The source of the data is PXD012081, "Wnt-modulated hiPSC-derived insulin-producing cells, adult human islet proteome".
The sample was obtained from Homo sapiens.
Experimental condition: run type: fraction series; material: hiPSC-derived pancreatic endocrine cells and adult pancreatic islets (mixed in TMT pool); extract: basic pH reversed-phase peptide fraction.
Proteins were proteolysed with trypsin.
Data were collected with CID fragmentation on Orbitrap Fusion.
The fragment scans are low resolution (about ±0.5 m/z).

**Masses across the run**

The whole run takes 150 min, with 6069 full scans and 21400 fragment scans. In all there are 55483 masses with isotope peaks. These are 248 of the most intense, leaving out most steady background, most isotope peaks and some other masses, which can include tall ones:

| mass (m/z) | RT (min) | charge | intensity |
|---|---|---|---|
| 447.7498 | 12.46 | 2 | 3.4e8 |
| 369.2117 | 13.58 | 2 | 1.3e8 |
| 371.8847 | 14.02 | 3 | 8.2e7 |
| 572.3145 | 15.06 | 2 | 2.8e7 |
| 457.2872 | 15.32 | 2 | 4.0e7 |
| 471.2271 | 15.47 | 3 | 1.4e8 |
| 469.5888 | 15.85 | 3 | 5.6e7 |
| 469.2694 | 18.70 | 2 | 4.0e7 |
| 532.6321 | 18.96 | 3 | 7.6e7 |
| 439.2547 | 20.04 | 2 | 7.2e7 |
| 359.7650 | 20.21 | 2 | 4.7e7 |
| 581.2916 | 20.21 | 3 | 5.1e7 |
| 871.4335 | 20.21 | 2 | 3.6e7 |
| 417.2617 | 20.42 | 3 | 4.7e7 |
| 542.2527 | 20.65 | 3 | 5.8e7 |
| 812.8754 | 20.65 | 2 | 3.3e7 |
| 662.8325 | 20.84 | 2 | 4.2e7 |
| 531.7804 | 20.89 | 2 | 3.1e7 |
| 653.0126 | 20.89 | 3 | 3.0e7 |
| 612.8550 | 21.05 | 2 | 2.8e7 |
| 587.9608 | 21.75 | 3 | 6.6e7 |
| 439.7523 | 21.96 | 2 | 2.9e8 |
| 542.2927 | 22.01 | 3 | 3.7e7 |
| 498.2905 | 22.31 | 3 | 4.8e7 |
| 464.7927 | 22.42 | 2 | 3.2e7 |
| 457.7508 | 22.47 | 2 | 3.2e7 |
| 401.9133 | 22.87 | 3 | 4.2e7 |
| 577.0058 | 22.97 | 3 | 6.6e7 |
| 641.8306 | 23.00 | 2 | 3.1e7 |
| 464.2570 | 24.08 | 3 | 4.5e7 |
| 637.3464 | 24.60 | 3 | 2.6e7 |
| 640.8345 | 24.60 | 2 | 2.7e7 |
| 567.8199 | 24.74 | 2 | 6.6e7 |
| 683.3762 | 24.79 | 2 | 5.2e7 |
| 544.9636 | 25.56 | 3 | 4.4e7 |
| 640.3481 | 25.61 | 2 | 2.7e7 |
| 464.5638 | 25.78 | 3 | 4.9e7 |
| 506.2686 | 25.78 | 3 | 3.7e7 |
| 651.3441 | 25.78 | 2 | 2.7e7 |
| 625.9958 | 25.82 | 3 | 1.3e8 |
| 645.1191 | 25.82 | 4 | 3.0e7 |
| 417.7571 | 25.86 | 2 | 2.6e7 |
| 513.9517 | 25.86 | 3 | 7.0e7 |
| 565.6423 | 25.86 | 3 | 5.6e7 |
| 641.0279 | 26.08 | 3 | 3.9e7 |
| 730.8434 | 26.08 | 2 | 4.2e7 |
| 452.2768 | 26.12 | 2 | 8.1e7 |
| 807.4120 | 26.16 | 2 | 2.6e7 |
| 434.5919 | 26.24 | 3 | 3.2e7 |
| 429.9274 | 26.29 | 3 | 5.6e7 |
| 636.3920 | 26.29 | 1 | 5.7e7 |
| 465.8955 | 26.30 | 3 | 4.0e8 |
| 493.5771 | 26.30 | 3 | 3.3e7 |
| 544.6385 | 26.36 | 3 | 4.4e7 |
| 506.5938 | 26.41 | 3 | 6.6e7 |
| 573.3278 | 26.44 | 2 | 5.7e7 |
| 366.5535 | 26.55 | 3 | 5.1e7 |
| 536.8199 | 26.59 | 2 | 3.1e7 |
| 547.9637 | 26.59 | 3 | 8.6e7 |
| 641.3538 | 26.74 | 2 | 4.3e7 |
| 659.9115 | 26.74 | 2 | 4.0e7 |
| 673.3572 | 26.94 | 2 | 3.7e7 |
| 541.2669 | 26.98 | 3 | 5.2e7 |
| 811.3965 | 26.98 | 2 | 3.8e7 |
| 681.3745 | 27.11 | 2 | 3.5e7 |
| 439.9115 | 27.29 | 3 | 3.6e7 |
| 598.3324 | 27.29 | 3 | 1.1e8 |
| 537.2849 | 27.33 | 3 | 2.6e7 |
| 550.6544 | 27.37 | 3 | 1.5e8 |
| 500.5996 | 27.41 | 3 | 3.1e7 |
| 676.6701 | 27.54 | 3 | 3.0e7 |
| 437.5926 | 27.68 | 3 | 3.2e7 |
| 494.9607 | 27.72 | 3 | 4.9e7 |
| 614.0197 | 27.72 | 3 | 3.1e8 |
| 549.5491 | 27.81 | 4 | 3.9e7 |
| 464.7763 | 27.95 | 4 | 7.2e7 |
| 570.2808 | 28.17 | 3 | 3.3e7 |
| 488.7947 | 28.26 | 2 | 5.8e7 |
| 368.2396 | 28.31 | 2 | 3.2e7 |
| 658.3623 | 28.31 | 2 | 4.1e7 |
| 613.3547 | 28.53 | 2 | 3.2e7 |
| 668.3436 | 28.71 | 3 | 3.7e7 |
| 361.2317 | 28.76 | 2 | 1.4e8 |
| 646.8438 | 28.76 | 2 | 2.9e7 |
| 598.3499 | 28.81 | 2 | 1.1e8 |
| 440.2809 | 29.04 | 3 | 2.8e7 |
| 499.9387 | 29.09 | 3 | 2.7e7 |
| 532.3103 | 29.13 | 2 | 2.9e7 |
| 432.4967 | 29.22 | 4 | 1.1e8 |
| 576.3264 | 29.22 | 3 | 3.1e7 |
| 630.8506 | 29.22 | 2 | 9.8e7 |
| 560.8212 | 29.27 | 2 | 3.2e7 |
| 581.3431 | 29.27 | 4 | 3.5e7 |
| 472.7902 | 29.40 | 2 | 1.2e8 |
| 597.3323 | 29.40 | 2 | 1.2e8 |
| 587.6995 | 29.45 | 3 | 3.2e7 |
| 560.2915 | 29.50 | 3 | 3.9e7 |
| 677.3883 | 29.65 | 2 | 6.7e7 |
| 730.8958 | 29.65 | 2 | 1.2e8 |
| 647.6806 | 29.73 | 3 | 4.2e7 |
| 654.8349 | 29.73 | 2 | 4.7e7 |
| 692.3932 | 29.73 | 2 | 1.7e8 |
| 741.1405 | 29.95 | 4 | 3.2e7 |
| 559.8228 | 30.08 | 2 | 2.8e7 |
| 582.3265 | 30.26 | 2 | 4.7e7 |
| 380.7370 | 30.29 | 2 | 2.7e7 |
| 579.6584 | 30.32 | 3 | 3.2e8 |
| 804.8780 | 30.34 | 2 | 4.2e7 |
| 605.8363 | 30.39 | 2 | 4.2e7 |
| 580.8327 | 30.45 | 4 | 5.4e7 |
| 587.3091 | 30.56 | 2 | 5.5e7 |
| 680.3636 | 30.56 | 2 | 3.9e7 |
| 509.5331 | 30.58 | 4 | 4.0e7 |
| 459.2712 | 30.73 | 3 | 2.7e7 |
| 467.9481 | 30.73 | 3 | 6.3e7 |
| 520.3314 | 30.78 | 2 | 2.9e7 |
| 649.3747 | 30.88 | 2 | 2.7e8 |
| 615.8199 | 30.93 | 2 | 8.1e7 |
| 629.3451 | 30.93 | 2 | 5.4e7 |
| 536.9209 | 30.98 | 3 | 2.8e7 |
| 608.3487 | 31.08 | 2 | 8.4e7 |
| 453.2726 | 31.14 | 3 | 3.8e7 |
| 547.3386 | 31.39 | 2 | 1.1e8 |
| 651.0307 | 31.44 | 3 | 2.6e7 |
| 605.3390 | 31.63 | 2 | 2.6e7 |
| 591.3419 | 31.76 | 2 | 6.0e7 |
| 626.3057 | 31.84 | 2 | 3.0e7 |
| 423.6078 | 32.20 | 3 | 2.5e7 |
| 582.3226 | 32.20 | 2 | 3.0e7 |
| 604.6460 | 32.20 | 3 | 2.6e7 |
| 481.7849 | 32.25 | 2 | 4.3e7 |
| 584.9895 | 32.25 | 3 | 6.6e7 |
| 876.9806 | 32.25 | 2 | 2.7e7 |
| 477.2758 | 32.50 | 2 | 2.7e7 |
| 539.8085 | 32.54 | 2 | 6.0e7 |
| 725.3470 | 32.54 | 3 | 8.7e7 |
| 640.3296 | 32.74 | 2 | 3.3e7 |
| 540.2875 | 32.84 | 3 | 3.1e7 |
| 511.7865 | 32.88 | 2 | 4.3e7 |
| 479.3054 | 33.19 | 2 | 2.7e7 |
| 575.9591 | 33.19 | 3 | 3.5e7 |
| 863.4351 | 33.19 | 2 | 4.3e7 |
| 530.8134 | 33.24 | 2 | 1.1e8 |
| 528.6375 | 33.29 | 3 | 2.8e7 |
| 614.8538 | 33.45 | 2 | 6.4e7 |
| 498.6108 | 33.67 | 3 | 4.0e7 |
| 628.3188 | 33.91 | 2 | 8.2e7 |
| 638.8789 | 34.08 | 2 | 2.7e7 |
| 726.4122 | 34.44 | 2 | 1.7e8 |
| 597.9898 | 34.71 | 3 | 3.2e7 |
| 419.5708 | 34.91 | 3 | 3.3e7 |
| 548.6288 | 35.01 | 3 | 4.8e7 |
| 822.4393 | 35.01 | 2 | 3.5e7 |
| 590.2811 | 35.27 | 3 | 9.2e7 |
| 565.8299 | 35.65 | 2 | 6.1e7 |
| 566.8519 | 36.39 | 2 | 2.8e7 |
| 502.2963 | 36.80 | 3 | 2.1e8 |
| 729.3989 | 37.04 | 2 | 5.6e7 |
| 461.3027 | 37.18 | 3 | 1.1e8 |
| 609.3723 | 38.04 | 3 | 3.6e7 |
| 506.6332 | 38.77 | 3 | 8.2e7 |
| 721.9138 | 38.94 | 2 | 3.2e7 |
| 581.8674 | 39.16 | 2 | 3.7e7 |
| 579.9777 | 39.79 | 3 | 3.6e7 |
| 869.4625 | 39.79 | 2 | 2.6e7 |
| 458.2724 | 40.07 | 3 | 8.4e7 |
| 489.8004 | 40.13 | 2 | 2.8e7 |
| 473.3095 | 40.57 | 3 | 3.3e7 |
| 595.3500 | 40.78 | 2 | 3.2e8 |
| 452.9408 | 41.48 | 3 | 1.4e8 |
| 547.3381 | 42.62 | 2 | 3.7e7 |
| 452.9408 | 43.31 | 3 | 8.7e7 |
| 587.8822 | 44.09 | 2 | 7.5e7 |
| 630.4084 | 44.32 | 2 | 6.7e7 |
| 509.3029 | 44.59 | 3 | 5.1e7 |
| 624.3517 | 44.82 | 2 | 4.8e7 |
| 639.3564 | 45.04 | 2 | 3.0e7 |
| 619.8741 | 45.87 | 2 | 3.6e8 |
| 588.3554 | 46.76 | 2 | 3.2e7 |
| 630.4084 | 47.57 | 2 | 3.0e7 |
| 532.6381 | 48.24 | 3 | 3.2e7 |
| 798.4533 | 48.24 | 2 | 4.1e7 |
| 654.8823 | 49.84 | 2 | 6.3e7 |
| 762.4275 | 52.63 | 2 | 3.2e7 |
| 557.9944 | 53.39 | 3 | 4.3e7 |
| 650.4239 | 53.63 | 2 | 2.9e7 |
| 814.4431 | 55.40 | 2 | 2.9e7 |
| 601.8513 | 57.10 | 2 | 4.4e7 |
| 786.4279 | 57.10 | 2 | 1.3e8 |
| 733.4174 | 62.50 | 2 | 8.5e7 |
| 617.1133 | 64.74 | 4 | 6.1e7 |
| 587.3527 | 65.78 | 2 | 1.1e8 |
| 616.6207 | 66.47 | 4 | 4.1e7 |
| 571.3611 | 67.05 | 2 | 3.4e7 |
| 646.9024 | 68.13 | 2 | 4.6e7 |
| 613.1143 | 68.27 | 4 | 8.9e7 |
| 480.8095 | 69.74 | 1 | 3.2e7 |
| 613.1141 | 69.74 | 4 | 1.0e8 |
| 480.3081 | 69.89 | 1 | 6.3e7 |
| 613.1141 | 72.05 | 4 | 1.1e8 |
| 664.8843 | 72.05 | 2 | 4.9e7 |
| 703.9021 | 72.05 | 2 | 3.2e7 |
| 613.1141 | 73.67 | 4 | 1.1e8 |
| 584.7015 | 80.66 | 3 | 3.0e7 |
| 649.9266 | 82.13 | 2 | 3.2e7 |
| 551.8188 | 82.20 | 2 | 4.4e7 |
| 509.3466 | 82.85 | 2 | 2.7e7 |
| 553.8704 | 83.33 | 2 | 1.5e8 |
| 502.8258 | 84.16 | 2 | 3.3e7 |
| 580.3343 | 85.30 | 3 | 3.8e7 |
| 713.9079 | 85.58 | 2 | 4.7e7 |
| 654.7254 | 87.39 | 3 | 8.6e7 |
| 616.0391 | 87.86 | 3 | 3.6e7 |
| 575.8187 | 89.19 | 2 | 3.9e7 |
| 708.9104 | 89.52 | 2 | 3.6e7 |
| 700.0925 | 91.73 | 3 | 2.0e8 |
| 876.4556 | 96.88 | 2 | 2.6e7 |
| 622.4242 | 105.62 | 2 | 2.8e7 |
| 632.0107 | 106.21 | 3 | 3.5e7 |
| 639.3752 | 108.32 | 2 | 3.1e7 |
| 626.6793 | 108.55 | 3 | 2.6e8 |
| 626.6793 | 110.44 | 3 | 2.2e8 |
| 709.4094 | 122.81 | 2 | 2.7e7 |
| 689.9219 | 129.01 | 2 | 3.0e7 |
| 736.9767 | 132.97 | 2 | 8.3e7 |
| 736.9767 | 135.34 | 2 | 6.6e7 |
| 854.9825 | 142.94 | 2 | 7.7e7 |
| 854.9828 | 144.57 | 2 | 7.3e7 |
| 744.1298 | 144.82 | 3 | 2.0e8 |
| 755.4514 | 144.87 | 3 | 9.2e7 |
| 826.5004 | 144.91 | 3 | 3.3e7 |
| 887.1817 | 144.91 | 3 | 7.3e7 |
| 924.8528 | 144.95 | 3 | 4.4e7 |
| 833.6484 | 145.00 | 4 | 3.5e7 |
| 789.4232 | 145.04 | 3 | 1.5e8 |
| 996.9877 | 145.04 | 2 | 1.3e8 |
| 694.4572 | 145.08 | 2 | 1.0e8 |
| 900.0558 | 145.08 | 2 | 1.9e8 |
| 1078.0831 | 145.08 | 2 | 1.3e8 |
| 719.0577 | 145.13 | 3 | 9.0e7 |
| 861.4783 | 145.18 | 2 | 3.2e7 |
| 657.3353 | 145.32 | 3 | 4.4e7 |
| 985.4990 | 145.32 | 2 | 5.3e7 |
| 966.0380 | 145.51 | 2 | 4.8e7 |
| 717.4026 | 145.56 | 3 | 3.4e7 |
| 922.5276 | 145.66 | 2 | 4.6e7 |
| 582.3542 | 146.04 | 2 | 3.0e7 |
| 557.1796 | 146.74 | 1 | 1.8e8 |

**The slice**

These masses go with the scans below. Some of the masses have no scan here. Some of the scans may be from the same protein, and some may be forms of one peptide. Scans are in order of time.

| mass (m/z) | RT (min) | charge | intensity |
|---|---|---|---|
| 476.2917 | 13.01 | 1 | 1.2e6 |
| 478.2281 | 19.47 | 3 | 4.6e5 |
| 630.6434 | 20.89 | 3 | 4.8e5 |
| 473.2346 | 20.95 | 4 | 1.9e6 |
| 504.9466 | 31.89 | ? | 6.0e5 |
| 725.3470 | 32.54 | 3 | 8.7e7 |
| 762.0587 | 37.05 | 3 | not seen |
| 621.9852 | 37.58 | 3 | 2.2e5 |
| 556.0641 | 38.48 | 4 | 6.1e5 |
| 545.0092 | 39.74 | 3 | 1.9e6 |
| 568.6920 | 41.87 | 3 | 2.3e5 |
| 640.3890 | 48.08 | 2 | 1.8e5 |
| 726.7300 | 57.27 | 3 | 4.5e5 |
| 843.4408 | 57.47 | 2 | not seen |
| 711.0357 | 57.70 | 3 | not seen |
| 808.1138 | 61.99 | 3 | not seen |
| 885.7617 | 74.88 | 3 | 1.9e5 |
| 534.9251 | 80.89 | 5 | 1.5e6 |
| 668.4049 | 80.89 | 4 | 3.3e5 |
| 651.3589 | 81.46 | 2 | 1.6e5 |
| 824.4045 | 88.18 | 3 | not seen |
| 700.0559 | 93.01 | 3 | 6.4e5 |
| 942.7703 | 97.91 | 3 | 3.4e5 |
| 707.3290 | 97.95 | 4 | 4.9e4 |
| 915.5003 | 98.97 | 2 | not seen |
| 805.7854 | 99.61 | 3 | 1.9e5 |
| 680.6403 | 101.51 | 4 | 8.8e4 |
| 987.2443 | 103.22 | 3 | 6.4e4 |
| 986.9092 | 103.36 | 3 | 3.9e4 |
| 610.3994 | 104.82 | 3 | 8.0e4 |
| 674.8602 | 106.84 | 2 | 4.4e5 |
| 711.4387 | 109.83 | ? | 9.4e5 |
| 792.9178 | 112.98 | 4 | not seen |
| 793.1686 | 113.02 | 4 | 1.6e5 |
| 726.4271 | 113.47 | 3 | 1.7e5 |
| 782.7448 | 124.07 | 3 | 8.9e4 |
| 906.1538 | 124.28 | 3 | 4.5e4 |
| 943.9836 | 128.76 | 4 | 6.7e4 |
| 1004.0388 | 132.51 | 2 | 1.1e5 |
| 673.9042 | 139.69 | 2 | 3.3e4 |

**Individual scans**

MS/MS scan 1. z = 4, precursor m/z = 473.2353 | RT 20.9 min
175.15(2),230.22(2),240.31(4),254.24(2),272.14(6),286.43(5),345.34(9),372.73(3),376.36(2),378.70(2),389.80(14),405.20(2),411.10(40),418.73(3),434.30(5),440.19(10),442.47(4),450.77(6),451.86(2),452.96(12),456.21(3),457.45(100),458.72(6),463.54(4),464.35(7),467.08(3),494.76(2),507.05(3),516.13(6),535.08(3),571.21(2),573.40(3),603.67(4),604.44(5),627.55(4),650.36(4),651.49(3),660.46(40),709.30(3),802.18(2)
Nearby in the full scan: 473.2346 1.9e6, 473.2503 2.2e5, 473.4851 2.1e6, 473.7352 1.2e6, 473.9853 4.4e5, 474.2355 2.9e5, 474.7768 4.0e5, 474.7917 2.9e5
Peptide candidates:
  (tmt)-M(ox)GHLC(cam)RDDSVEGLR, high, 99%
Fragment assignments: 175.15 -> y1, 345.34 -> y3, 411.10 -> b8+++, 434.30 -> b2, 440.19 -> b9+++, 457.45 -> y4-NH3, 571.21 -> b3, 573.40 -> y5, 660.46 -> y6, 802.18 -> b12++

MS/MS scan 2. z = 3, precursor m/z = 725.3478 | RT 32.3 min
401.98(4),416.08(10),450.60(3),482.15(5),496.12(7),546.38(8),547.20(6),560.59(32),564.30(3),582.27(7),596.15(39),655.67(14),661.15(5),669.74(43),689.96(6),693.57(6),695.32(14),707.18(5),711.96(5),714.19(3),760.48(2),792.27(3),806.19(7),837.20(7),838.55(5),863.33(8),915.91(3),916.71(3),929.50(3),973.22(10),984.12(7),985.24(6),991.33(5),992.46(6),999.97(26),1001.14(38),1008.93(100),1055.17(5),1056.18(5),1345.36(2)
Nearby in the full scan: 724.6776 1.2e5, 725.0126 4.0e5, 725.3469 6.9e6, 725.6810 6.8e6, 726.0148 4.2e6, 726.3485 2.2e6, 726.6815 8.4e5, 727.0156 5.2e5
Peptide candidates:
  (tmt)-NK(tmt)EC(cam)EAFIC(cam)NC(cam)DR, high, 99%
Fragment assignments: 416.08 -> b3++, 560.59 -> b5++, 596.15 -> b6++, 669.74 -> b7++, 837.20 -> y6, 915.91 -> y12++, 973.22 -> b4-NH3, 984.12 -> y7, 991.33 -> b12-H2O++, 999.97 -> b12++, 1055.17 -> y8

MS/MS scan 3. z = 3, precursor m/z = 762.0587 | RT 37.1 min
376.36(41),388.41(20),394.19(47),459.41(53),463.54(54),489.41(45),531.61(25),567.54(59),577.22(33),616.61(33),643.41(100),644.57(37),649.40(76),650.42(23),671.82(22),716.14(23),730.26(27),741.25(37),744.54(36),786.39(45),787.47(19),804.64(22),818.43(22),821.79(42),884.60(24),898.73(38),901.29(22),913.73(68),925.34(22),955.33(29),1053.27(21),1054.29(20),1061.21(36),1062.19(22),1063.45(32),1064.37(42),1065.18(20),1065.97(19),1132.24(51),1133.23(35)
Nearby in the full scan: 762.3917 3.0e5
Peptide candidates:
  (tmt)-ASAPSPNAQVAC(cam)DHC(cam)LK(tmt), high, 99%
Fragment assignments: 376.36 -> y1, 388.41 -> b2, 459.41 -> b3, 463.54 -> b8++, 489.41 -> y2, 531.61 -> y6++, 577.22 -> b10++ or y13+++, 616.61 -> y8++, 643.41 -> b5, 644.57 -> b5 isotope, 649.40 -> y3, 650.42 -> y3 isotope, 671.82 -> y9-NH3++ or y9-H2O++, 716.14 -> y10++, 786.39 -> y4, 787.47 -> y4 isotope, 818.43 -> b14++, 821.79 -> y12++, 884.60 -> y5-NH3, 898.73 -> b15++, 901.29 -> y5, 913.73 -> y14++, 925.34 -> b8, 955.33 -> b16++

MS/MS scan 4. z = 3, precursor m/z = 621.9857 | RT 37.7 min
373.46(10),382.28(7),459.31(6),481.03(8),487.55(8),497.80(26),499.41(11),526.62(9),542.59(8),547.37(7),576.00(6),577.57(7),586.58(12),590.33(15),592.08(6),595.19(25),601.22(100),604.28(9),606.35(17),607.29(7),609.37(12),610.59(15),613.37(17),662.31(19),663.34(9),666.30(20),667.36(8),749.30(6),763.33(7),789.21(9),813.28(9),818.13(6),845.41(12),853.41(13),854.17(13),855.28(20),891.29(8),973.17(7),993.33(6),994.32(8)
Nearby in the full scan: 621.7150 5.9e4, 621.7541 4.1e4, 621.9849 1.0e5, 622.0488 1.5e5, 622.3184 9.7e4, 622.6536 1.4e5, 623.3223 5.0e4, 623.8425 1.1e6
Peptide candidates:
  (tmt)-VGLYTQC(cam)M(ox)GPSHLR, high, 99%
Fragment assignments: 499.41 -> b3, 526.62 -> b7++, 609.37 -> y5, 662.31 -> b4, 663.34 -> b4 isotope, 666.30 -> y6, 667.36 -> y6 isotope, 763.33 -> b5, 789.21 -> b12++, 813.28 -> y7, 845.41 -> b13++, 891.29 -> b6

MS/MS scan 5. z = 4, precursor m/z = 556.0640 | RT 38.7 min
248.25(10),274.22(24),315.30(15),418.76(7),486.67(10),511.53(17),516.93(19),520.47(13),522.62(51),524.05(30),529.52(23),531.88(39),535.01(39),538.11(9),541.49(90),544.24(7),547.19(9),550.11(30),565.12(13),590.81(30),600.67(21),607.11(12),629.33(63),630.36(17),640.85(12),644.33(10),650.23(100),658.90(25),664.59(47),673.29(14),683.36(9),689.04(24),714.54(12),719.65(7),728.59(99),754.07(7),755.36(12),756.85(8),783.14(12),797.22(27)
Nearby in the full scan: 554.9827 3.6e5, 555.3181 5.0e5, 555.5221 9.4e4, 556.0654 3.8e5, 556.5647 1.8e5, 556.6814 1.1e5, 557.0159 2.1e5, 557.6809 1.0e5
Peptide candidates: no reliable match

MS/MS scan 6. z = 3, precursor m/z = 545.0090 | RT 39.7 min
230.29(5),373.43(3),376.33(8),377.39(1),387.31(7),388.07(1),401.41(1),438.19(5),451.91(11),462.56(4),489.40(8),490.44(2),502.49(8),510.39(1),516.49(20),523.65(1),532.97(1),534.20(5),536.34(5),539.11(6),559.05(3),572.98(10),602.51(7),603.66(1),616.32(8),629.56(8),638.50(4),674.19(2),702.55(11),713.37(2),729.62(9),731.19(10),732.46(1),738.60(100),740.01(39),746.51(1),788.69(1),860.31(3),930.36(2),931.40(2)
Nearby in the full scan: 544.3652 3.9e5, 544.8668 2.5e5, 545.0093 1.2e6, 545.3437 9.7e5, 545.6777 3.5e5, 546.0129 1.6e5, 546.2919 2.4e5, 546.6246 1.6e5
Peptide candidates:
  (tmt)-GK(tmt)EEEILK(tmt), high, 99%
Fragment assignments: 376.33 -> y1, 377.39 -> y1 isotope, 387.31 -> b3++, 451.91 -> b4++, 489.40 -> y2, 490.44 -> y2 isotope, 516.49 -> b5++, 539.11 -> prec-H2O+++, 572.98 -> b6++, 602.51 -> y3, 603.66 -> y3 isotope, 629.56 -> b7++, 674.19 -> y7++

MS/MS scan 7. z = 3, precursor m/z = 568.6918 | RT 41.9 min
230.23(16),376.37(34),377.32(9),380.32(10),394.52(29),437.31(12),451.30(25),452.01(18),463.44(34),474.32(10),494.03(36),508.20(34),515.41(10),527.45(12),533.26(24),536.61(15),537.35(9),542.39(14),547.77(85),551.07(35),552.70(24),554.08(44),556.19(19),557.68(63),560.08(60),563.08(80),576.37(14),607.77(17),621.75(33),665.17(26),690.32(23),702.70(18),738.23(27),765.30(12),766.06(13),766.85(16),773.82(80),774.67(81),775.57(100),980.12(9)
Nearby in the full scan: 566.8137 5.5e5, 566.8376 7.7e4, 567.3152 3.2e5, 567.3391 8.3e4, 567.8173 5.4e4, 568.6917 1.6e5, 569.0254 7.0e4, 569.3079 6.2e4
Peptide candidates:
  (tmt)-AK(tmt)ENLNLSK(tmt), high, 99%
Fragment assignments: 376.37 -> y1, 377.32 -> y1 isotope, 394.52 -> b3++, 451.30 -> b4++, 463.44 -> y2, 508.20 -> b5++, 556.19 -> b6-H2O++, 563.08 -> prec-H2O+++, 576.37 -> y3, 621.75 -> b7++, 665.17 -> b8++, 690.32 -> y4, 702.70 -> y8++

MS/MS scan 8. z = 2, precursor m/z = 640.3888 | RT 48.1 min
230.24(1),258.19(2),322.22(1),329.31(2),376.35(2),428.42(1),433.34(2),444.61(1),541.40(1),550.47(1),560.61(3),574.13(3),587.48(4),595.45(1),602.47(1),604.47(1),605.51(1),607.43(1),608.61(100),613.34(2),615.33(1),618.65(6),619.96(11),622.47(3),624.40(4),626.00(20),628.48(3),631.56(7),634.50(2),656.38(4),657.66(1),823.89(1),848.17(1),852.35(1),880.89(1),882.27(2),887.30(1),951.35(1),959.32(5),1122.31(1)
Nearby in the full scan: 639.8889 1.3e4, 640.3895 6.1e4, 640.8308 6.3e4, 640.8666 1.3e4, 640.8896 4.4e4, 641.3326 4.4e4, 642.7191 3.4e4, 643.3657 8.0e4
Peptide candidates:
  (tmt)-VVLDTM(ox)K(tmt), fairly high, 90%
Fragment assignments: 329.31 -> b1, 376.35 -> y1, 624.40 -> y3, 628.48 -> a4, 631.56 -> prec-H2O++, 656.38 -> b4

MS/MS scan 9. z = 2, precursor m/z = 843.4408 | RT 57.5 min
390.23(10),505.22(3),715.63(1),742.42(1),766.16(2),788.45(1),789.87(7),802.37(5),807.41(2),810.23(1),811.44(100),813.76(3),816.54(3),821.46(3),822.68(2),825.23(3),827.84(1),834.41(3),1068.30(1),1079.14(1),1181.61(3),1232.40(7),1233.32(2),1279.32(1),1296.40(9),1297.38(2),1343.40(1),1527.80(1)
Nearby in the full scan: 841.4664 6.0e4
Peptide candidates:
  (tmt)-LTVM(ox)YSQIN(deam)GASR, medium, 75%
Fragment assignments: 390.23 -> y4, 505.22 -> y5, 816.54 -> y8-NH3, 825.23 -> a5, 834.41 -> prec-H2O++, 1181.61 -> b8, 1296.40 -> b9, 1297.38 -> b9 isotope

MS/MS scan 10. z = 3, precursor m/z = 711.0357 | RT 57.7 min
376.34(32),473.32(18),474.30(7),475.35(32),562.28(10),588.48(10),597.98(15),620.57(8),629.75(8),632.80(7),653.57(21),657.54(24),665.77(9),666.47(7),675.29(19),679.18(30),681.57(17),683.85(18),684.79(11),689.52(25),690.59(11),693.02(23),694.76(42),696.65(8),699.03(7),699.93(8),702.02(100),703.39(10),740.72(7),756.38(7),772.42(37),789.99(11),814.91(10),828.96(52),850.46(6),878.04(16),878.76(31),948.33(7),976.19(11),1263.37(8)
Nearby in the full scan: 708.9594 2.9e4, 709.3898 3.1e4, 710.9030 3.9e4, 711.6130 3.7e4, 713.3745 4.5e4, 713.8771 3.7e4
Peptide candidates:
  (tmt)-HQWPSEEASM(ox)DLVK(tmt), high, 99%
Fragment assignments: 376.34 -> y1, 475.35 -> y2, 562.28 -> b7++, 588.48 -> y3, 597.98 -> b8++, 703.39 -> y4, 772.42 -> b11++, 828.96 -> b12++, 850.46 -> y5, 878.76 -> b13++

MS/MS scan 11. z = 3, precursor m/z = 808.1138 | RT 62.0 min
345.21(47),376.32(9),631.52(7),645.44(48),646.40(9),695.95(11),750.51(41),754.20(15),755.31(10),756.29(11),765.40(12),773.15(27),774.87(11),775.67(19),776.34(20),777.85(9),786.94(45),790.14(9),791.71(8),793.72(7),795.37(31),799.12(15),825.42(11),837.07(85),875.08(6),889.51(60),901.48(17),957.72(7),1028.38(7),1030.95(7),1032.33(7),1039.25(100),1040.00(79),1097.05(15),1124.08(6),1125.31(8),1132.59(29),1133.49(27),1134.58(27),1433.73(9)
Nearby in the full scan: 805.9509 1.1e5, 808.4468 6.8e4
Peptide candidates:
  (tmt)-N(deam)YLEPGK(tmt)EC(cam)VQPATK(tmt), high, 98%
Fragment assignments: 345.21 -> b1, 376.32 -> y1, 631.52 -> b7++, 645.44 -> y4, 646.40 -> y4 isotope, 695.95 -> b8++, 750.51 -> b4, 776.34 -> b9++, 825.42 -> b10++, 837.07 -> y11++, 889.51 -> b11++, 901.48 -> y12++, 1039.25 -> y14++

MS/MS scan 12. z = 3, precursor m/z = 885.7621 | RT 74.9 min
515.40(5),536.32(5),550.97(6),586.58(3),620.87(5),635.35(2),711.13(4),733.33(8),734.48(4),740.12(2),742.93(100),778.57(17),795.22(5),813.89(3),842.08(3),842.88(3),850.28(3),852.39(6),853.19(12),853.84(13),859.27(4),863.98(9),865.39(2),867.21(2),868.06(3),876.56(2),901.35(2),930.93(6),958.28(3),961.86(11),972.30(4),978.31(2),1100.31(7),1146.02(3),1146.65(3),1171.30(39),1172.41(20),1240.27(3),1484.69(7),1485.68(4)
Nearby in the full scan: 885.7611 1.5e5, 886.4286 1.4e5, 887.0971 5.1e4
Peptide candidates:
  (ac)-AHIPSGGAPAAGAAPM(ox)GPQYC(cam)VC(cam)K(tmt), high, 99%
Fragment assignments: 515.40 -> b12++, 536.32 -> y2, 620.87 -> y8++, 635.35 -> y3, 733.33 -> b8, 734.48 -> b8 isotope, 742.93 -> y10++, 778.57 -> y11++, 795.22 -> y4, 813.89 -> y12++, 901.35 -> b10, 930.93 -> b20++, 958.28 -> y5, 961.86 -> y16++, 972.30 -> b11, 1100.31 -> b13, 1146.65 -> y21++, 1171.30 -> b14, 1172.41 -> b14 isotope, 1240.27 -> y8, 1484.69 -> y10, 1485.68 -> y10 isotope

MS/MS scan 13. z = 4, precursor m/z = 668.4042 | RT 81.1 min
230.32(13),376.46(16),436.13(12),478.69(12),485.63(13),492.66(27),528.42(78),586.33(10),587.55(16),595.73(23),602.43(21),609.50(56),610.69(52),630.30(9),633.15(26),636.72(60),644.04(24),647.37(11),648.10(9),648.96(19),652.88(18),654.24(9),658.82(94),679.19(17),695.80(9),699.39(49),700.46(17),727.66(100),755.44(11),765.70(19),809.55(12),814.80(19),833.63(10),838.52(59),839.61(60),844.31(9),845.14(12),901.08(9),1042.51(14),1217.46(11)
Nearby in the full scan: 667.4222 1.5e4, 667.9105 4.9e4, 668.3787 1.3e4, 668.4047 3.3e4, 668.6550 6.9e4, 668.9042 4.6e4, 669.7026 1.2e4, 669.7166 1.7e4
Peptide candidates:
  (tmt)-K(tmt)PWLAYPHYK(tmt)PPEK(tmt), high, 99%
Fragment assignments: 376.46 -> y1, 436.13 -> b3++, 485.63 -> y8+++, 492.66 -> b4++, 587.55 -> b1, 602.43 -> y3, 609.50 -> b6++, 648.96 -> b7-H2O++, 679.19 -> y7++, 695.80 -> y13+++, 699.39 -> y4, 700.46 -> y4 isotope, 727.66 -> y8++, 901.08 -> y11++, 1042.51 -> y13++

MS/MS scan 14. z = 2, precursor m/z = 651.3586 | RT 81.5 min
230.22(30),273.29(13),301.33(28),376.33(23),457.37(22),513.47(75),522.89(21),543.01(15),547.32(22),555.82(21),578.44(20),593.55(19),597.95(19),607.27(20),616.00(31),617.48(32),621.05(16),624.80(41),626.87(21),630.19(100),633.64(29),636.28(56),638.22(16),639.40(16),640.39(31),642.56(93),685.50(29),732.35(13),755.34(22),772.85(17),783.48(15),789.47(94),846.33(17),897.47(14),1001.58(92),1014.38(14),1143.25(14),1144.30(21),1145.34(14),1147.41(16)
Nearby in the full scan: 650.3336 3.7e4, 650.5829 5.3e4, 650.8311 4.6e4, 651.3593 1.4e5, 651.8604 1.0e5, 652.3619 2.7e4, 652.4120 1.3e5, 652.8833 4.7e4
Peptide candidates:
  (tmt)-APDIEC(cam)VLR, high, 98%
Fragment assignments: 273.29 -> a1, 301.33 -> b1, 513.47 -> b3, 547.32 -> y4, 642.56 -> prec-H2O++, 755.34 -> b5, 789.47 -> y6, 897.47 -> b6-H2O, 1001.58 -> y8, 1014.38 -> b7

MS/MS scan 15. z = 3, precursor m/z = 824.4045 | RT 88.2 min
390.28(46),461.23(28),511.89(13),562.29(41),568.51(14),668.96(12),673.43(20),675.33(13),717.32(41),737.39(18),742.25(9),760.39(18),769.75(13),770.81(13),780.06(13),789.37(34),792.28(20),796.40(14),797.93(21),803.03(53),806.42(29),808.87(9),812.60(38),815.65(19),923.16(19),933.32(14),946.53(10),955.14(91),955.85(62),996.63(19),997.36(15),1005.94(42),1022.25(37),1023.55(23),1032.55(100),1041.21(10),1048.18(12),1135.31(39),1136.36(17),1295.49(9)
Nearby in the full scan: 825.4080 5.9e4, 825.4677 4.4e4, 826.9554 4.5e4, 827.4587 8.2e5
Peptide candidates:
  (tmt)-AGDTVSYVIC(cam)QDGSNLTASQR, high, 99%
Fragment assignments: 390.28 -> y3, 461.23 -> y4, 511.89 -> b8++, 562.29 -> y5, 568.51 -> b9++, 668.96 -> y12++, 673.43 -> b5, 675.33 -> y6, 742.25 -> b6-H2O, 760.39 -> b6, 769.75 -> b12++, 789.37 -> y7, 933.32 -> y9, 946.53 -> b16-H2O++, 955.85 -> b16++, 1005.94 -> b17++, 1032.55 -> b18-H2O++, 1295.49 -> b10

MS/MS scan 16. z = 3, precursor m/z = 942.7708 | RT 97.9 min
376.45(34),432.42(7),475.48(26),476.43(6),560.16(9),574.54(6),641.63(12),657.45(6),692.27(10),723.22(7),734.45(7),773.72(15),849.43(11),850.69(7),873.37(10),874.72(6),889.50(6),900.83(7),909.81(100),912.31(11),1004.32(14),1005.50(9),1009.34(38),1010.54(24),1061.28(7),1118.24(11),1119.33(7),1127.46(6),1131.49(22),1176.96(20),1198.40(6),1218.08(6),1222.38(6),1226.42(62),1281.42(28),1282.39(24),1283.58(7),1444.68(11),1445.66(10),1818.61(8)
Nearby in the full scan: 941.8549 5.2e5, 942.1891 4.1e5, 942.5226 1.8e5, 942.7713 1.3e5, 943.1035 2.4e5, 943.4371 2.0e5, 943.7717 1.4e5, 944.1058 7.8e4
Peptide candidates:
  (tmt)-TTPQSEMGGYYC(cam)NVC(cam)DC(cam)VVK(tmt), high, 99%
Fragment assignments: 376.45 -> y1, 432.42 -> b2, 475.48 -> y2, 476.43 -> y2 isotope, 574.54 -> y3, 641.63 -> b10++, 657.45 -> b4, 692.27 -> y9++, 723.22 -> b11++, 734.45 -> y4, 773.72 -> y10++, 849.43 -> y5, 850.69 -> b13-H2O++, 873.37 -> b6, 909.81 -> b14++, 912.31 -> y13++, 1004.32 -> b7, 1005.50 -> b7 isotope, 1009.34 -> y6, 1010.54 -> y6 isotope, 1061.28 -> b8, 1118.24 -> b9 or b17-H2O++, 1176.96 -> b18++, 1198.40 -> y18++, 1222.38 -> y8, 1226.42 -> b19++, 1281.42 -> b10, 1282.39 -> b10 isotope, 1444.68 -> b11, 1445.66 -> b11 isotope

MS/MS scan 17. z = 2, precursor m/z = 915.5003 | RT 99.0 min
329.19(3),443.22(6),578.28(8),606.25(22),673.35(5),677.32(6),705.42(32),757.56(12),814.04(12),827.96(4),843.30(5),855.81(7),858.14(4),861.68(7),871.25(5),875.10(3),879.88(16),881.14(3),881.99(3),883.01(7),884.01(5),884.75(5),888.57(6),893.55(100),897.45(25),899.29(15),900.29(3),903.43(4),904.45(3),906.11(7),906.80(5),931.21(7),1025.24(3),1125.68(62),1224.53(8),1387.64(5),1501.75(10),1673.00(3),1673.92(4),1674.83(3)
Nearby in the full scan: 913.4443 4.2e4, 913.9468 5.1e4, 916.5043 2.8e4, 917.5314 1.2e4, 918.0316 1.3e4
Peptide candidates:
  (tmt)-VNYVPEPENSALLR, fairly high, 90%
Fragment assignments: 329.19 -> b1, 443.22 -> b2, 578.28 -> a3, 606.25 -> b3, 673.35 -> y6, 677.32 -> a4, 705.42 -> b4, 899.29 -> y8, 900.29 -> y8 isotope, 903.43 -> a6, 1125.68 -> y10, 1224.53 -> y11, 1387.64 -> y12, 1501.75 -> y13

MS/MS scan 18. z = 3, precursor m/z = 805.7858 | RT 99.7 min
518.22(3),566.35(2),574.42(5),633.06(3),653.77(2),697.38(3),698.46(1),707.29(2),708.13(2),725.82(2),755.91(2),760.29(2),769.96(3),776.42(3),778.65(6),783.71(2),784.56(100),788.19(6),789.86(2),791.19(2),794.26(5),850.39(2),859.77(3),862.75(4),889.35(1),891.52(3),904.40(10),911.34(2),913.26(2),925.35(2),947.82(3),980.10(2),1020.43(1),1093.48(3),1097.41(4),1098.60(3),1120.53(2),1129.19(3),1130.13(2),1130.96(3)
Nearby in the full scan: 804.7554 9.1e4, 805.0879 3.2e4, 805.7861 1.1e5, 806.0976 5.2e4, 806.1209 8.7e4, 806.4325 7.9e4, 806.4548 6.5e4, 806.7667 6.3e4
Peptide candidates:
  (tmt)-NILM(ox)FTGETEATK(tmt)EK(tmt), fairly high, 90%
Fragment assignments: 633.06 -> y7++, 697.38 -> y8++, 776.42 -> y10++, 862.75 -> y3

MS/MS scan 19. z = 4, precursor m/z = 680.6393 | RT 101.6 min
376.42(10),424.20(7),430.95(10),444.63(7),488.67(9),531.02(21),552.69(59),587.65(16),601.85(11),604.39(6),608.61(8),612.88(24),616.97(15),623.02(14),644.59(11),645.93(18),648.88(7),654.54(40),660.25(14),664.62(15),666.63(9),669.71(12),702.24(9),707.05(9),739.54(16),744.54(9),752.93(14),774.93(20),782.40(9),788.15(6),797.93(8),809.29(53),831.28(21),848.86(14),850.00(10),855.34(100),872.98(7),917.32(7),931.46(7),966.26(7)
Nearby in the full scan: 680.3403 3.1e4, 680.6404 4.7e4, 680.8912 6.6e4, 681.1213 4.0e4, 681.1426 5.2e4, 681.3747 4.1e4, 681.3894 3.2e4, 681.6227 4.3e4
Peptide candidates:
  (tmt)-VASERDTDIASLQEELK(tmt)K(tmt), fairly high, 95%
Fragment assignments: 376.42 -> y1, 552.69 -> b8++ or y5++, 616.97 -> y6++, 644.59 -> b10++, 702.24 -> y14+++, 744.54 -> b12++ or a5, 752.93 -> y9++, 782.40 -> b17+++, 797.93 -> y17+++, 809.29 -> y10++, 872.98 -> b14++, 917.32 -> y12++

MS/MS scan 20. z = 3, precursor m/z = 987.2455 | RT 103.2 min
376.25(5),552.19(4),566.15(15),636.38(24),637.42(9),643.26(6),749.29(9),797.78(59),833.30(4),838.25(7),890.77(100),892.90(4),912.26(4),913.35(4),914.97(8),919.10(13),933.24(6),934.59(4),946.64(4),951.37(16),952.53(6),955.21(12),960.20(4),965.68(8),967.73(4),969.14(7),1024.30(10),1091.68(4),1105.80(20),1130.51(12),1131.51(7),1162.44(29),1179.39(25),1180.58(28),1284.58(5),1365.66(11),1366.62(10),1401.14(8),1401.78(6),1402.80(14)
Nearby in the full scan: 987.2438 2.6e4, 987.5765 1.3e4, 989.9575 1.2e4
Peptide candidates:
  (tmt)-K(tmt)K(tmt)GEPGPPDADGPLYLPYK(tmt) as its M+1 isotope, high, 99%
Fragment assignments: 376.25 -> y1, 566.15 -> b4++, 636.38 -> y3, 637.42 -> y3 isotope, 749.29 -> y4, 797.78 -> b9++, 838.25 -> y13++, 890.77 -> b11++, 912.26 -> y5, 914.97 -> y15++, 919.10 -> b12++, 967.73 -> b13++, 1024.30 -> b14++, 1105.80 -> b15++, 1130.51 -> b4, 1131.51 -> b4 isotope, 1162.44 -> b16++ or y8-NH3, 1179.39 -> y8, 1284.58 -> b6, 1365.66 -> y10, 1366.62 -> y10 isotope

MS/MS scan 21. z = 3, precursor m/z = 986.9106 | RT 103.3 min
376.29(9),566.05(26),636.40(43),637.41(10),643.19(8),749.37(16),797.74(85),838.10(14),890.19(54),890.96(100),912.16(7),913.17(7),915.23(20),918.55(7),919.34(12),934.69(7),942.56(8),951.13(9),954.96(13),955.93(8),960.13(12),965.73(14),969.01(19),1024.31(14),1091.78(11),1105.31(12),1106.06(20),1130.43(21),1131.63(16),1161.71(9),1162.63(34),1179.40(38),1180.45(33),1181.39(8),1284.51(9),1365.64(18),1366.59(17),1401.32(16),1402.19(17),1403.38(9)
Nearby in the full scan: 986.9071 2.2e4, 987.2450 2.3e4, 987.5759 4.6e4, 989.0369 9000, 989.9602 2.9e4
Peptide candidates:
  (tmt)-K(tmt)K(tmt)GEPGPPDADGPLYLPYK(tmt), high, 99%
Fragment assignments: 376.29 -> y1, 566.05 -> b4++, 636.40 -> y3, 637.41 -> y3 isotope, 643.19 -> b6++, 749.37 -> y4, 797.74 -> b9++, 838.10 -> y13++, 890.96 -> b11++, 915.23 -> y15++, 919.34 -> b12++, 1024.31 -> b14++, 1106.06 -> b15++, 1130.43 -> b4, 1162.63 -> b16++, 1179.40 -> y8, 1180.45 -> y8 isotope, 1284.51 -> b6, 1365.64 -> y10, 1366.59 -> y10 isotope

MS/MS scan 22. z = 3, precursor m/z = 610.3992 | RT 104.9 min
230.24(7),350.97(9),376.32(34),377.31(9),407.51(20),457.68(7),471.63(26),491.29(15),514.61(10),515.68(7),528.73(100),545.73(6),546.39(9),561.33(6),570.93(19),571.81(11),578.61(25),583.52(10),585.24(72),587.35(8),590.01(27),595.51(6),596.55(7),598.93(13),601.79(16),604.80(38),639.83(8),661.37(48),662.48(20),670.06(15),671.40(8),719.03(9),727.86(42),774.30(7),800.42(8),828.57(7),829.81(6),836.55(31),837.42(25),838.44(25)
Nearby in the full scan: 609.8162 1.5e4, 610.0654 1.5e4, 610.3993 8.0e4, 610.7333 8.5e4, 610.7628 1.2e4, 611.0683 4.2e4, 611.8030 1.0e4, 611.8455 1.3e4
Peptide candidates:
  (tmt)-K(tmt)LLQNIGIDK(tmt), high, 99%
Fragment assignments: 350.97 -> b2++, 376.32 -> y1, 377.31 -> y1 isotope, 407.51 -> b3++, 471.63 -> b4++, 491.29 -> y2, 528.73 -> b5++, 585.24 -> b6++, 661.37 -> y4, 662.48 -> y4 isotope, 670.06 -> b8++, 727.86 -> b9++

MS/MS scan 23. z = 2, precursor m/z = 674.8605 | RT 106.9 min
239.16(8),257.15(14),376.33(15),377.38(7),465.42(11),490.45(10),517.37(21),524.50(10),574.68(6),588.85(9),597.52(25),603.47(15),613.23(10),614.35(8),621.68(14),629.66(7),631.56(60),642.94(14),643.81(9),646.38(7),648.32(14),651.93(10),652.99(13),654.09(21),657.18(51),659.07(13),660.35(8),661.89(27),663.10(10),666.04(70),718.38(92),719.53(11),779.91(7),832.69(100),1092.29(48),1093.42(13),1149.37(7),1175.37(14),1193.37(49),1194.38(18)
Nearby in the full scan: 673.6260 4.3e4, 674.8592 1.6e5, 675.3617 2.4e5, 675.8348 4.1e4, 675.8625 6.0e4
Peptide candidates:
  (tmt)-FLLDNPYTH, high, 99%
Fragment assignments: 239.16 -> y2-H2O, 257.15 -> y2, 490.45 -> b2, 517.37 -> y4, 603.47 -> b3, 631.56 -> y5, 666.04 -> prec-H2O++, 718.38 -> b4, 719.53 -> b4 isotope, 832.69 -> b5

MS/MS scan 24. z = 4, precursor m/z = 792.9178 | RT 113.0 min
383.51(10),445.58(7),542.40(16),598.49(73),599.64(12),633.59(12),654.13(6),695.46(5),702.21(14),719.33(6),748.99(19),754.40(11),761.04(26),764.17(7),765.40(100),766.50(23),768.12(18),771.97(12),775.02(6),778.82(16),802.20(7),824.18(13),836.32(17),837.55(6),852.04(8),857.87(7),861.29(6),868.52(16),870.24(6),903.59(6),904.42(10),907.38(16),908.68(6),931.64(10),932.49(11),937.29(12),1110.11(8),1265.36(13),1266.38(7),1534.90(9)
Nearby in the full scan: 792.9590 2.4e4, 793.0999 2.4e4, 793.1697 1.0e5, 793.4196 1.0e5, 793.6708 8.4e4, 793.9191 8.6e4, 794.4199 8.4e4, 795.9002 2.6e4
Peptide candidates:
  (tmt)-ASPLPPPPPPPGAEPAC(cam)PGSSAAAPEYK(tmt), fairly high, 90%
Fragment assignments: 383.51 -> y4++, 542.40 -> b9++, 598.49 -> b4, 599.64 -> b4 isotope, 654.13 -> y11++, 695.46 -> b5, 765.40 -> y4, 766.50 -> y4 isotope, 768.12 -> b14++, 836.32 -> y5, 852.04 -> b16++, 907.38 -> y6, 1534.90 -> b14

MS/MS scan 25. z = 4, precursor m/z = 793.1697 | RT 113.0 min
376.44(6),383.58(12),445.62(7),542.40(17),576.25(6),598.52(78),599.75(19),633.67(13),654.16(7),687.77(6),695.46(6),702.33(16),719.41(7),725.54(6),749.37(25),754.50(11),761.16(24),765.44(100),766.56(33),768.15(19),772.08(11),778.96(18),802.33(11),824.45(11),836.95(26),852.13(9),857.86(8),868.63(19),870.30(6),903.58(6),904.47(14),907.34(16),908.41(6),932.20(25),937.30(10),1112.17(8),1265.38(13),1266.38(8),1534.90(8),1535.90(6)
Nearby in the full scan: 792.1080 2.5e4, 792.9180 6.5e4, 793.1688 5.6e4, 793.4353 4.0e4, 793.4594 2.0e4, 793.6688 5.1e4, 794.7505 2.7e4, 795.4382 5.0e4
Peptide candidates:
  (tmt)-ASPLPPPPPPPGAEPAC(cam)PGSSAAAPEYK(tmt) as its M+1 isotope, fairly high, 90%
Fragment assignments: 376.44 -> y1, 383.58 -> y4++, 542.40 -> b9++, 598.52 -> b4, 654.16 -> y11++, 695.46 -> b5, 765.44 -> y4, 766.56 -> y4 isotope, 768.15 -> b14++, 852.13 -> b16++, 907.34 -> y6, 908.41 -> y6 isotope, 932.20 -> b17++, 1534.90 -> b14, 1535.90 -> b14 isotope

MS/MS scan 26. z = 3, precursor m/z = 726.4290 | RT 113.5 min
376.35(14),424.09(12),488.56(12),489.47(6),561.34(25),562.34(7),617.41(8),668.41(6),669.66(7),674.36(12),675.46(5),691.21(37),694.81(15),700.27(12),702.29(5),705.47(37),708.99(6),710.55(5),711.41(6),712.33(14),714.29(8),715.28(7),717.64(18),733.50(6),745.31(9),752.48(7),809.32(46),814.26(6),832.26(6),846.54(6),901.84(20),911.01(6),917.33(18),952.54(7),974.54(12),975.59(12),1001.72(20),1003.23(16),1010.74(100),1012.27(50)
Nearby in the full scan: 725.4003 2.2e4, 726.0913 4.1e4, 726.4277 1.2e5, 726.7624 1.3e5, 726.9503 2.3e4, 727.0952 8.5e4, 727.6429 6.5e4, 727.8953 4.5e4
Against scan 19, this peptide measures about 542.26 Da lighter. Shared peaks include that scan's y1, y9++, y10++ and y12++.
Peptide candidates:
  (tmt)-DTDIASLQEELK(tmt)K(tmt), high, 99%
Fragment assignments: 376.35 -> y1, 424.09 -> y3++, 488.56 -> y4++, 561.34 -> b3, 562.34 -> b3 isotope, 674.36 -> b4, 675.46 -> b4 isotope, 733.50 -> y2, 745.31 -> b5, 752.48 -> y9++, 809.32 -> y10++, 832.26 -> b6, 846.54 -> y3, 901.84 -> b12++, 917.33 -> y12++

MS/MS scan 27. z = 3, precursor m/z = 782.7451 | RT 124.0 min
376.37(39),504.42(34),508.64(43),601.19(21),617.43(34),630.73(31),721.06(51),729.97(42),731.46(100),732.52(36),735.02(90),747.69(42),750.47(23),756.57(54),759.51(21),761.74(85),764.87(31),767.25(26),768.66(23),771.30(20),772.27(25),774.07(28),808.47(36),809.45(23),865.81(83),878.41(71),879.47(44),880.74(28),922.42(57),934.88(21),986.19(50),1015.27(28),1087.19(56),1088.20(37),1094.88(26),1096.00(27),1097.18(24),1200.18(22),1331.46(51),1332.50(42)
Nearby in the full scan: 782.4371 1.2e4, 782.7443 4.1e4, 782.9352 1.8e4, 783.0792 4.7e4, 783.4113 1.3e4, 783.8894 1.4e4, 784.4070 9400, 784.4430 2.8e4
Peptide candidates:
  (tmt)-IEEENQDLMHFNLQK(tmt), high, 99%
Fragment assignments: 376.37 -> y1, 504.42 -> y2, 601.19 -> b3, 617.43 -> y3, 630.73 -> y8++, 731.46 -> y4, 732.52 -> y4 isotope, 735.02 -> b10++, 808.47 -> b11++, 865.81 -> b12++, 878.41 -> y5, 879.47 -> y5 isotope, 922.42 -> b13++, 986.19 -> b14++, 1015.27 -> y6, 1331.46 -> b9, 1332.50 -> b9 isotope

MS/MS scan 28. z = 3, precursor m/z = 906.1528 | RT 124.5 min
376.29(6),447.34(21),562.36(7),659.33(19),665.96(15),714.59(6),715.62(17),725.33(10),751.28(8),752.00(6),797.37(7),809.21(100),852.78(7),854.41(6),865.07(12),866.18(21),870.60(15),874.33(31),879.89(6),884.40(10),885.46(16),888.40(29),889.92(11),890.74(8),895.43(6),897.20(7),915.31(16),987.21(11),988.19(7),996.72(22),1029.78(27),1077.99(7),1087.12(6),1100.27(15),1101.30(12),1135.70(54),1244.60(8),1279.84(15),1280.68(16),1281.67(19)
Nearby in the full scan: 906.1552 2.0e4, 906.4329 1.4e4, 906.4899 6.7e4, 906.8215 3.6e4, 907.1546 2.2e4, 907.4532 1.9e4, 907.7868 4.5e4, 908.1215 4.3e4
Peptide candidates:
  (tmt)-WQDNIK(tmt)EEDIVYYDAK(tmt), high, 99%
Fragment assignments: 376.29 -> y1, 447.34 -> y2, 562.36 -> y3, 659.33 -> b3, 725.33 -> y4, 751.28 -> b8++, 809.21 -> b9++, 888.40 -> y5, 915.31 -> b11++, 996.72 -> b12++, 1029.78 -> y13++, 1087.12 -> y14++, 1135.70 -> b14++

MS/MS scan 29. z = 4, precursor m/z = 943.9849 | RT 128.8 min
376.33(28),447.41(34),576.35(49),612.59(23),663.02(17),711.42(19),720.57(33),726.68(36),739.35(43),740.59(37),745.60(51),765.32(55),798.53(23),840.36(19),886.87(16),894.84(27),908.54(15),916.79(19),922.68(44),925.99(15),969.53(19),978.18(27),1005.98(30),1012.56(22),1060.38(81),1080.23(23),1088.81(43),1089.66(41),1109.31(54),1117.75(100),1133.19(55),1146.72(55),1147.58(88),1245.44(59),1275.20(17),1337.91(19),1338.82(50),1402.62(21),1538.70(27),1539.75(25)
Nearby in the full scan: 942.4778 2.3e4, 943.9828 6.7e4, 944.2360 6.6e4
Peptide candidates:
  C(cam)K(tmt)LEEMGFTDVGPENK(tmt)PVSVQETYEAK(tmt), fairly high, 90%
Fragment assignments: 376.33 -> y1, 447.41 -> y2, 576.35 -> y3, 726.68 -> y15+++, 739.35 -> y4, 745.60 -> y16+++, 840.36 -> y5, 969.53 -> y6, 1012.56 -> b23+++, 1080.23 -> y15-H2O++ or y25-H2O+++, 1088.81 -> y15++, 1117.75 -> y16++, 1133.19 -> b26+++, 1147.58 -> b16++, 1245.44 -> b18++, 1275.20 -> y19++, 1338.82 -> b20++, 1402.62 -> b21++

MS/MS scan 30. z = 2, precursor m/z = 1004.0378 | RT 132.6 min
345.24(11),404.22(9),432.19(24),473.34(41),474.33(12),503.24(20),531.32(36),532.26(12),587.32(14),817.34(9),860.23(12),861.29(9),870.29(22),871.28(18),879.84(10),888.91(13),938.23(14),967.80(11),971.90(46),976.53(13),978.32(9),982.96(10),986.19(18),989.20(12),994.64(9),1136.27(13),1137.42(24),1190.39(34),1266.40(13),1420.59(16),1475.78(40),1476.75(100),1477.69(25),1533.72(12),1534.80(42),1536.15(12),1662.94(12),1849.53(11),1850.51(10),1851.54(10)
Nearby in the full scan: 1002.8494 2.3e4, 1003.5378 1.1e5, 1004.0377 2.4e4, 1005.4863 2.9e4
Peptide candidates:
  (tmt)-DSVPLEFEC(cam)INPK(tmt) as its M+1 isotope, high, 98%
Fragment assignments: 345.24 -> b1, 404.22 -> a2, 432.19 -> b2, 473.34 -> y2, 474.33 -> y2 isotope, 503.24 -> a3, 531.32 -> b3, 532.26 -> b3 isotope, 587.32 -> y3, 994.64 -> prec-H2O++, 1475.78 -> y10, 1533.72 -> b11

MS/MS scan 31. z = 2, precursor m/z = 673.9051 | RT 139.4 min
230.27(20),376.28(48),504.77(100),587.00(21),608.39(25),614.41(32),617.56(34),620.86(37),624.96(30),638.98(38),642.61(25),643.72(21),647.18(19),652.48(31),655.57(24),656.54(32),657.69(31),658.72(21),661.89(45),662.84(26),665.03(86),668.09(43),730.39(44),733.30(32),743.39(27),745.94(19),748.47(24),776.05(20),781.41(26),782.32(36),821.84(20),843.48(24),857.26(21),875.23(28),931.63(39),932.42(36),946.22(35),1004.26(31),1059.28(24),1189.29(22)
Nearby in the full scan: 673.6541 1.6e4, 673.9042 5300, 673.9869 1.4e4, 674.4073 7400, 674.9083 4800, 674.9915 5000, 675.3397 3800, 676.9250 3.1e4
Peptide candidates:
  (tmt)-LFNEAAAIIR, high, 99%
Fragment assignments: 587.00 -> b3-NH3, 614.41 -> y6, 665.03 -> prec-H2O++, 733.30 -> b4, 743.39 -> y7, 857.26 -> y8, 875.23 -> b6, 946.22 -> b7, 1004.26 -> y9, 1059.28 -> b8

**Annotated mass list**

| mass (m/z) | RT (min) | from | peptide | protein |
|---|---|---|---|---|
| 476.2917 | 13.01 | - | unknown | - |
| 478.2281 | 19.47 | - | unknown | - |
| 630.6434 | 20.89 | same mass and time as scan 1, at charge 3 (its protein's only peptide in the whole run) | (tmt)-M(ox)GHLC(cam)RDDSVEGLR | VPS36 (rests on one peptide) |
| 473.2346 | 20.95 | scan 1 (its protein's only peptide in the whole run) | (tmt)-M(ox)GHLC(cam)RDDSVEGLR | VPS36 (rests on one peptide) |
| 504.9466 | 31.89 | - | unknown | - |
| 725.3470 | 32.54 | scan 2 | (tmt)-NK(tmt)EC(cam)EAFIC(cam)NC(cam)DR | PLA2G1B |
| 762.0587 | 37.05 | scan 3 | (tmt)-ASAPSPNAQVAC(cam)DHC(cam)LK(tmt) | TRIM25 |
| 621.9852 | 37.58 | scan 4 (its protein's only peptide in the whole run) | (tmt)-VGLYTQC(cam)M(ox)GPSHLR | SLIT2 (rests on one peptide) |
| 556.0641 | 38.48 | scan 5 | unknown | - |
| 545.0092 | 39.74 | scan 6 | (tmt)-GK(tmt)EEEILK(tmt) | POP1 |
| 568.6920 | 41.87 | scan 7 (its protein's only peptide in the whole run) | (tmt)-AK(tmt)ENLNLSK(tmt) | WDHD1 (rests on one peptide) |
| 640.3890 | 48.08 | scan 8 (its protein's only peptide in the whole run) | (tmt)-VVLDTM(ox)K(tmt) | KRR1 (rests on one peptide) |
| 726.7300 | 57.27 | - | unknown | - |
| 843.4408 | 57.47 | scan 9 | (tmt)-LTVM(ox)YSQIN(deam)GASR (uncertain) | TRIM25, if the peptide is right |
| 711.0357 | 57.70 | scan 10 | (tmt)-HQWPSEEASM(ox)DLVK(tmt) | AFAP1 |
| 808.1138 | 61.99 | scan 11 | (tmt)-N(deam)YLEPGK(tmt)EC(cam)VQPATK(tmt) | ATP2A2 |
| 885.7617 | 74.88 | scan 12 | (ac)-AHIPSGGAPAAGAAPM(ox)GPQYC(cam)VC(cam)K(tmt) | CPNE2 |
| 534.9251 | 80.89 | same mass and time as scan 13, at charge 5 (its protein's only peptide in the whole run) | (tmt)-K(tmt)PWLAYPHYK(tmt)PPEK(tmt) | PCYOX1 (rests on one peptide) |
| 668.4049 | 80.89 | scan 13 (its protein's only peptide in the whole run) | (tmt)-K(tmt)PWLAYPHYK(tmt)PPEK(tmt) | PCYOX1 (rests on one peptide) |
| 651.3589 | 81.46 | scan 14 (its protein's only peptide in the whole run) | (tmt)-APDIEC(cam)VLR | FEM1B (rests on one peptide) |
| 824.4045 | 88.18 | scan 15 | (tmt)-AGDTVSYVIC(cam)QDGSNLTASQR | POLA1 |
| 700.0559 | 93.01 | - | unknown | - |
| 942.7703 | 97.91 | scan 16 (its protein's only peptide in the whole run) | (tmt)-TTPQSEMGGYYC(cam)NVC(cam)DC(cam)VVK(tmt) | ZMAT2 (rests on one peptide) |
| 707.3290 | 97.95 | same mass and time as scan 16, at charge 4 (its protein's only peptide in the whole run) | (tmt)-TTPQSEMGGYYC(cam)NVC(cam)DC(cam)VVK(tmt) | ZMAT2 (rests on one peptide) |
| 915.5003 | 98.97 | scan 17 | (tmt)-VNYVPEPENSALLR | PSMD2 |
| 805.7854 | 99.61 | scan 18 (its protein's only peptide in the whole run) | (tmt)-NILM(ox)FTGETEATK(tmt)EK(tmt) | CTR9 (rests on one peptide) |
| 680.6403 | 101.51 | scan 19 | (tmt)-VASERDTDIASLQEELK(tmt)K(tmt) | SLMAP |
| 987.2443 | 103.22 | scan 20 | (tmt)-K(tmt)K(tmt)GEPGPPDADGPLYLPYK(tmt) as its M+1 isotope | RRBP1 |
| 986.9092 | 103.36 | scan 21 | (tmt)-K(tmt)K(tmt)GEPGPPDADGPLYLPYK(tmt) | RRBP1 |
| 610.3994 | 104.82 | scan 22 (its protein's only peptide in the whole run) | (tmt)-K(tmt)LLQNIGIDK(tmt) | SLC39A6 (rests on one peptide) |
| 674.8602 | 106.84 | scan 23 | (tmt)-FLLDNPYTH | PLA2G1B |
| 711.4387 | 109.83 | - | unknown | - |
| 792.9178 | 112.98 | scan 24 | (tmt)-ASPLPPPPPPPGAEPAC(cam)PGSSAAAPEYK(tmt) | RBM15B |
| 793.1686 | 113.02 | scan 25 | (tmt)-ASPLPPPPPPPGAEPAC(cam)PGSSAAAPEYK(tmt) as its M+1 isotope | RBM15B |
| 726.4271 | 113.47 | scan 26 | (tmt)-DTDIASLQEELK(tmt)K(tmt) | SLMAP |
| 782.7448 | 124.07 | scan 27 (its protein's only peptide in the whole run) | (tmt)-IEEENQDLMHFNLQK(tmt) | QSER1 (rests on one peptide) |
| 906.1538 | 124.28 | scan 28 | (tmt)-WQDNIK(tmt)EEDIVYYDAK(tmt) | CACNA2D2 |
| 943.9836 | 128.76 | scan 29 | C(cam)K(tmt)LEEMGFTDVGPENK(tmt)PVSVQETYEAK(tmt) | SEPTIN10 |
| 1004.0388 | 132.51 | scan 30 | (tmt)-DSVPLEFEC(cam)INPK(tmt) as its M+1 isotope | CPNE2 |
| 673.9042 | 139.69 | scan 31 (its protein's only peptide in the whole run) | (tmt)-LFNEAAAIIR | C19orf12 (rests on one peptide) |

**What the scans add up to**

- Scans 2 and 23: 2 peptides of Phospholipase A2 (PLA2G1B, P04054). These scans cover residues 85-93 and 110-122 of its 148 residues.
- Scans 12 and 30: 2 peptides of Copine-2 (CPNE2, Q96FN4). These scans cover residues 2-25 and 257-269 of its 548 residues.
- Scans 19 and 26: 2 peptides of Sarcolemmal membrane-associated protein (SLMAP, Q14BN4). These scans cover residues 594-611 of its 828 residues.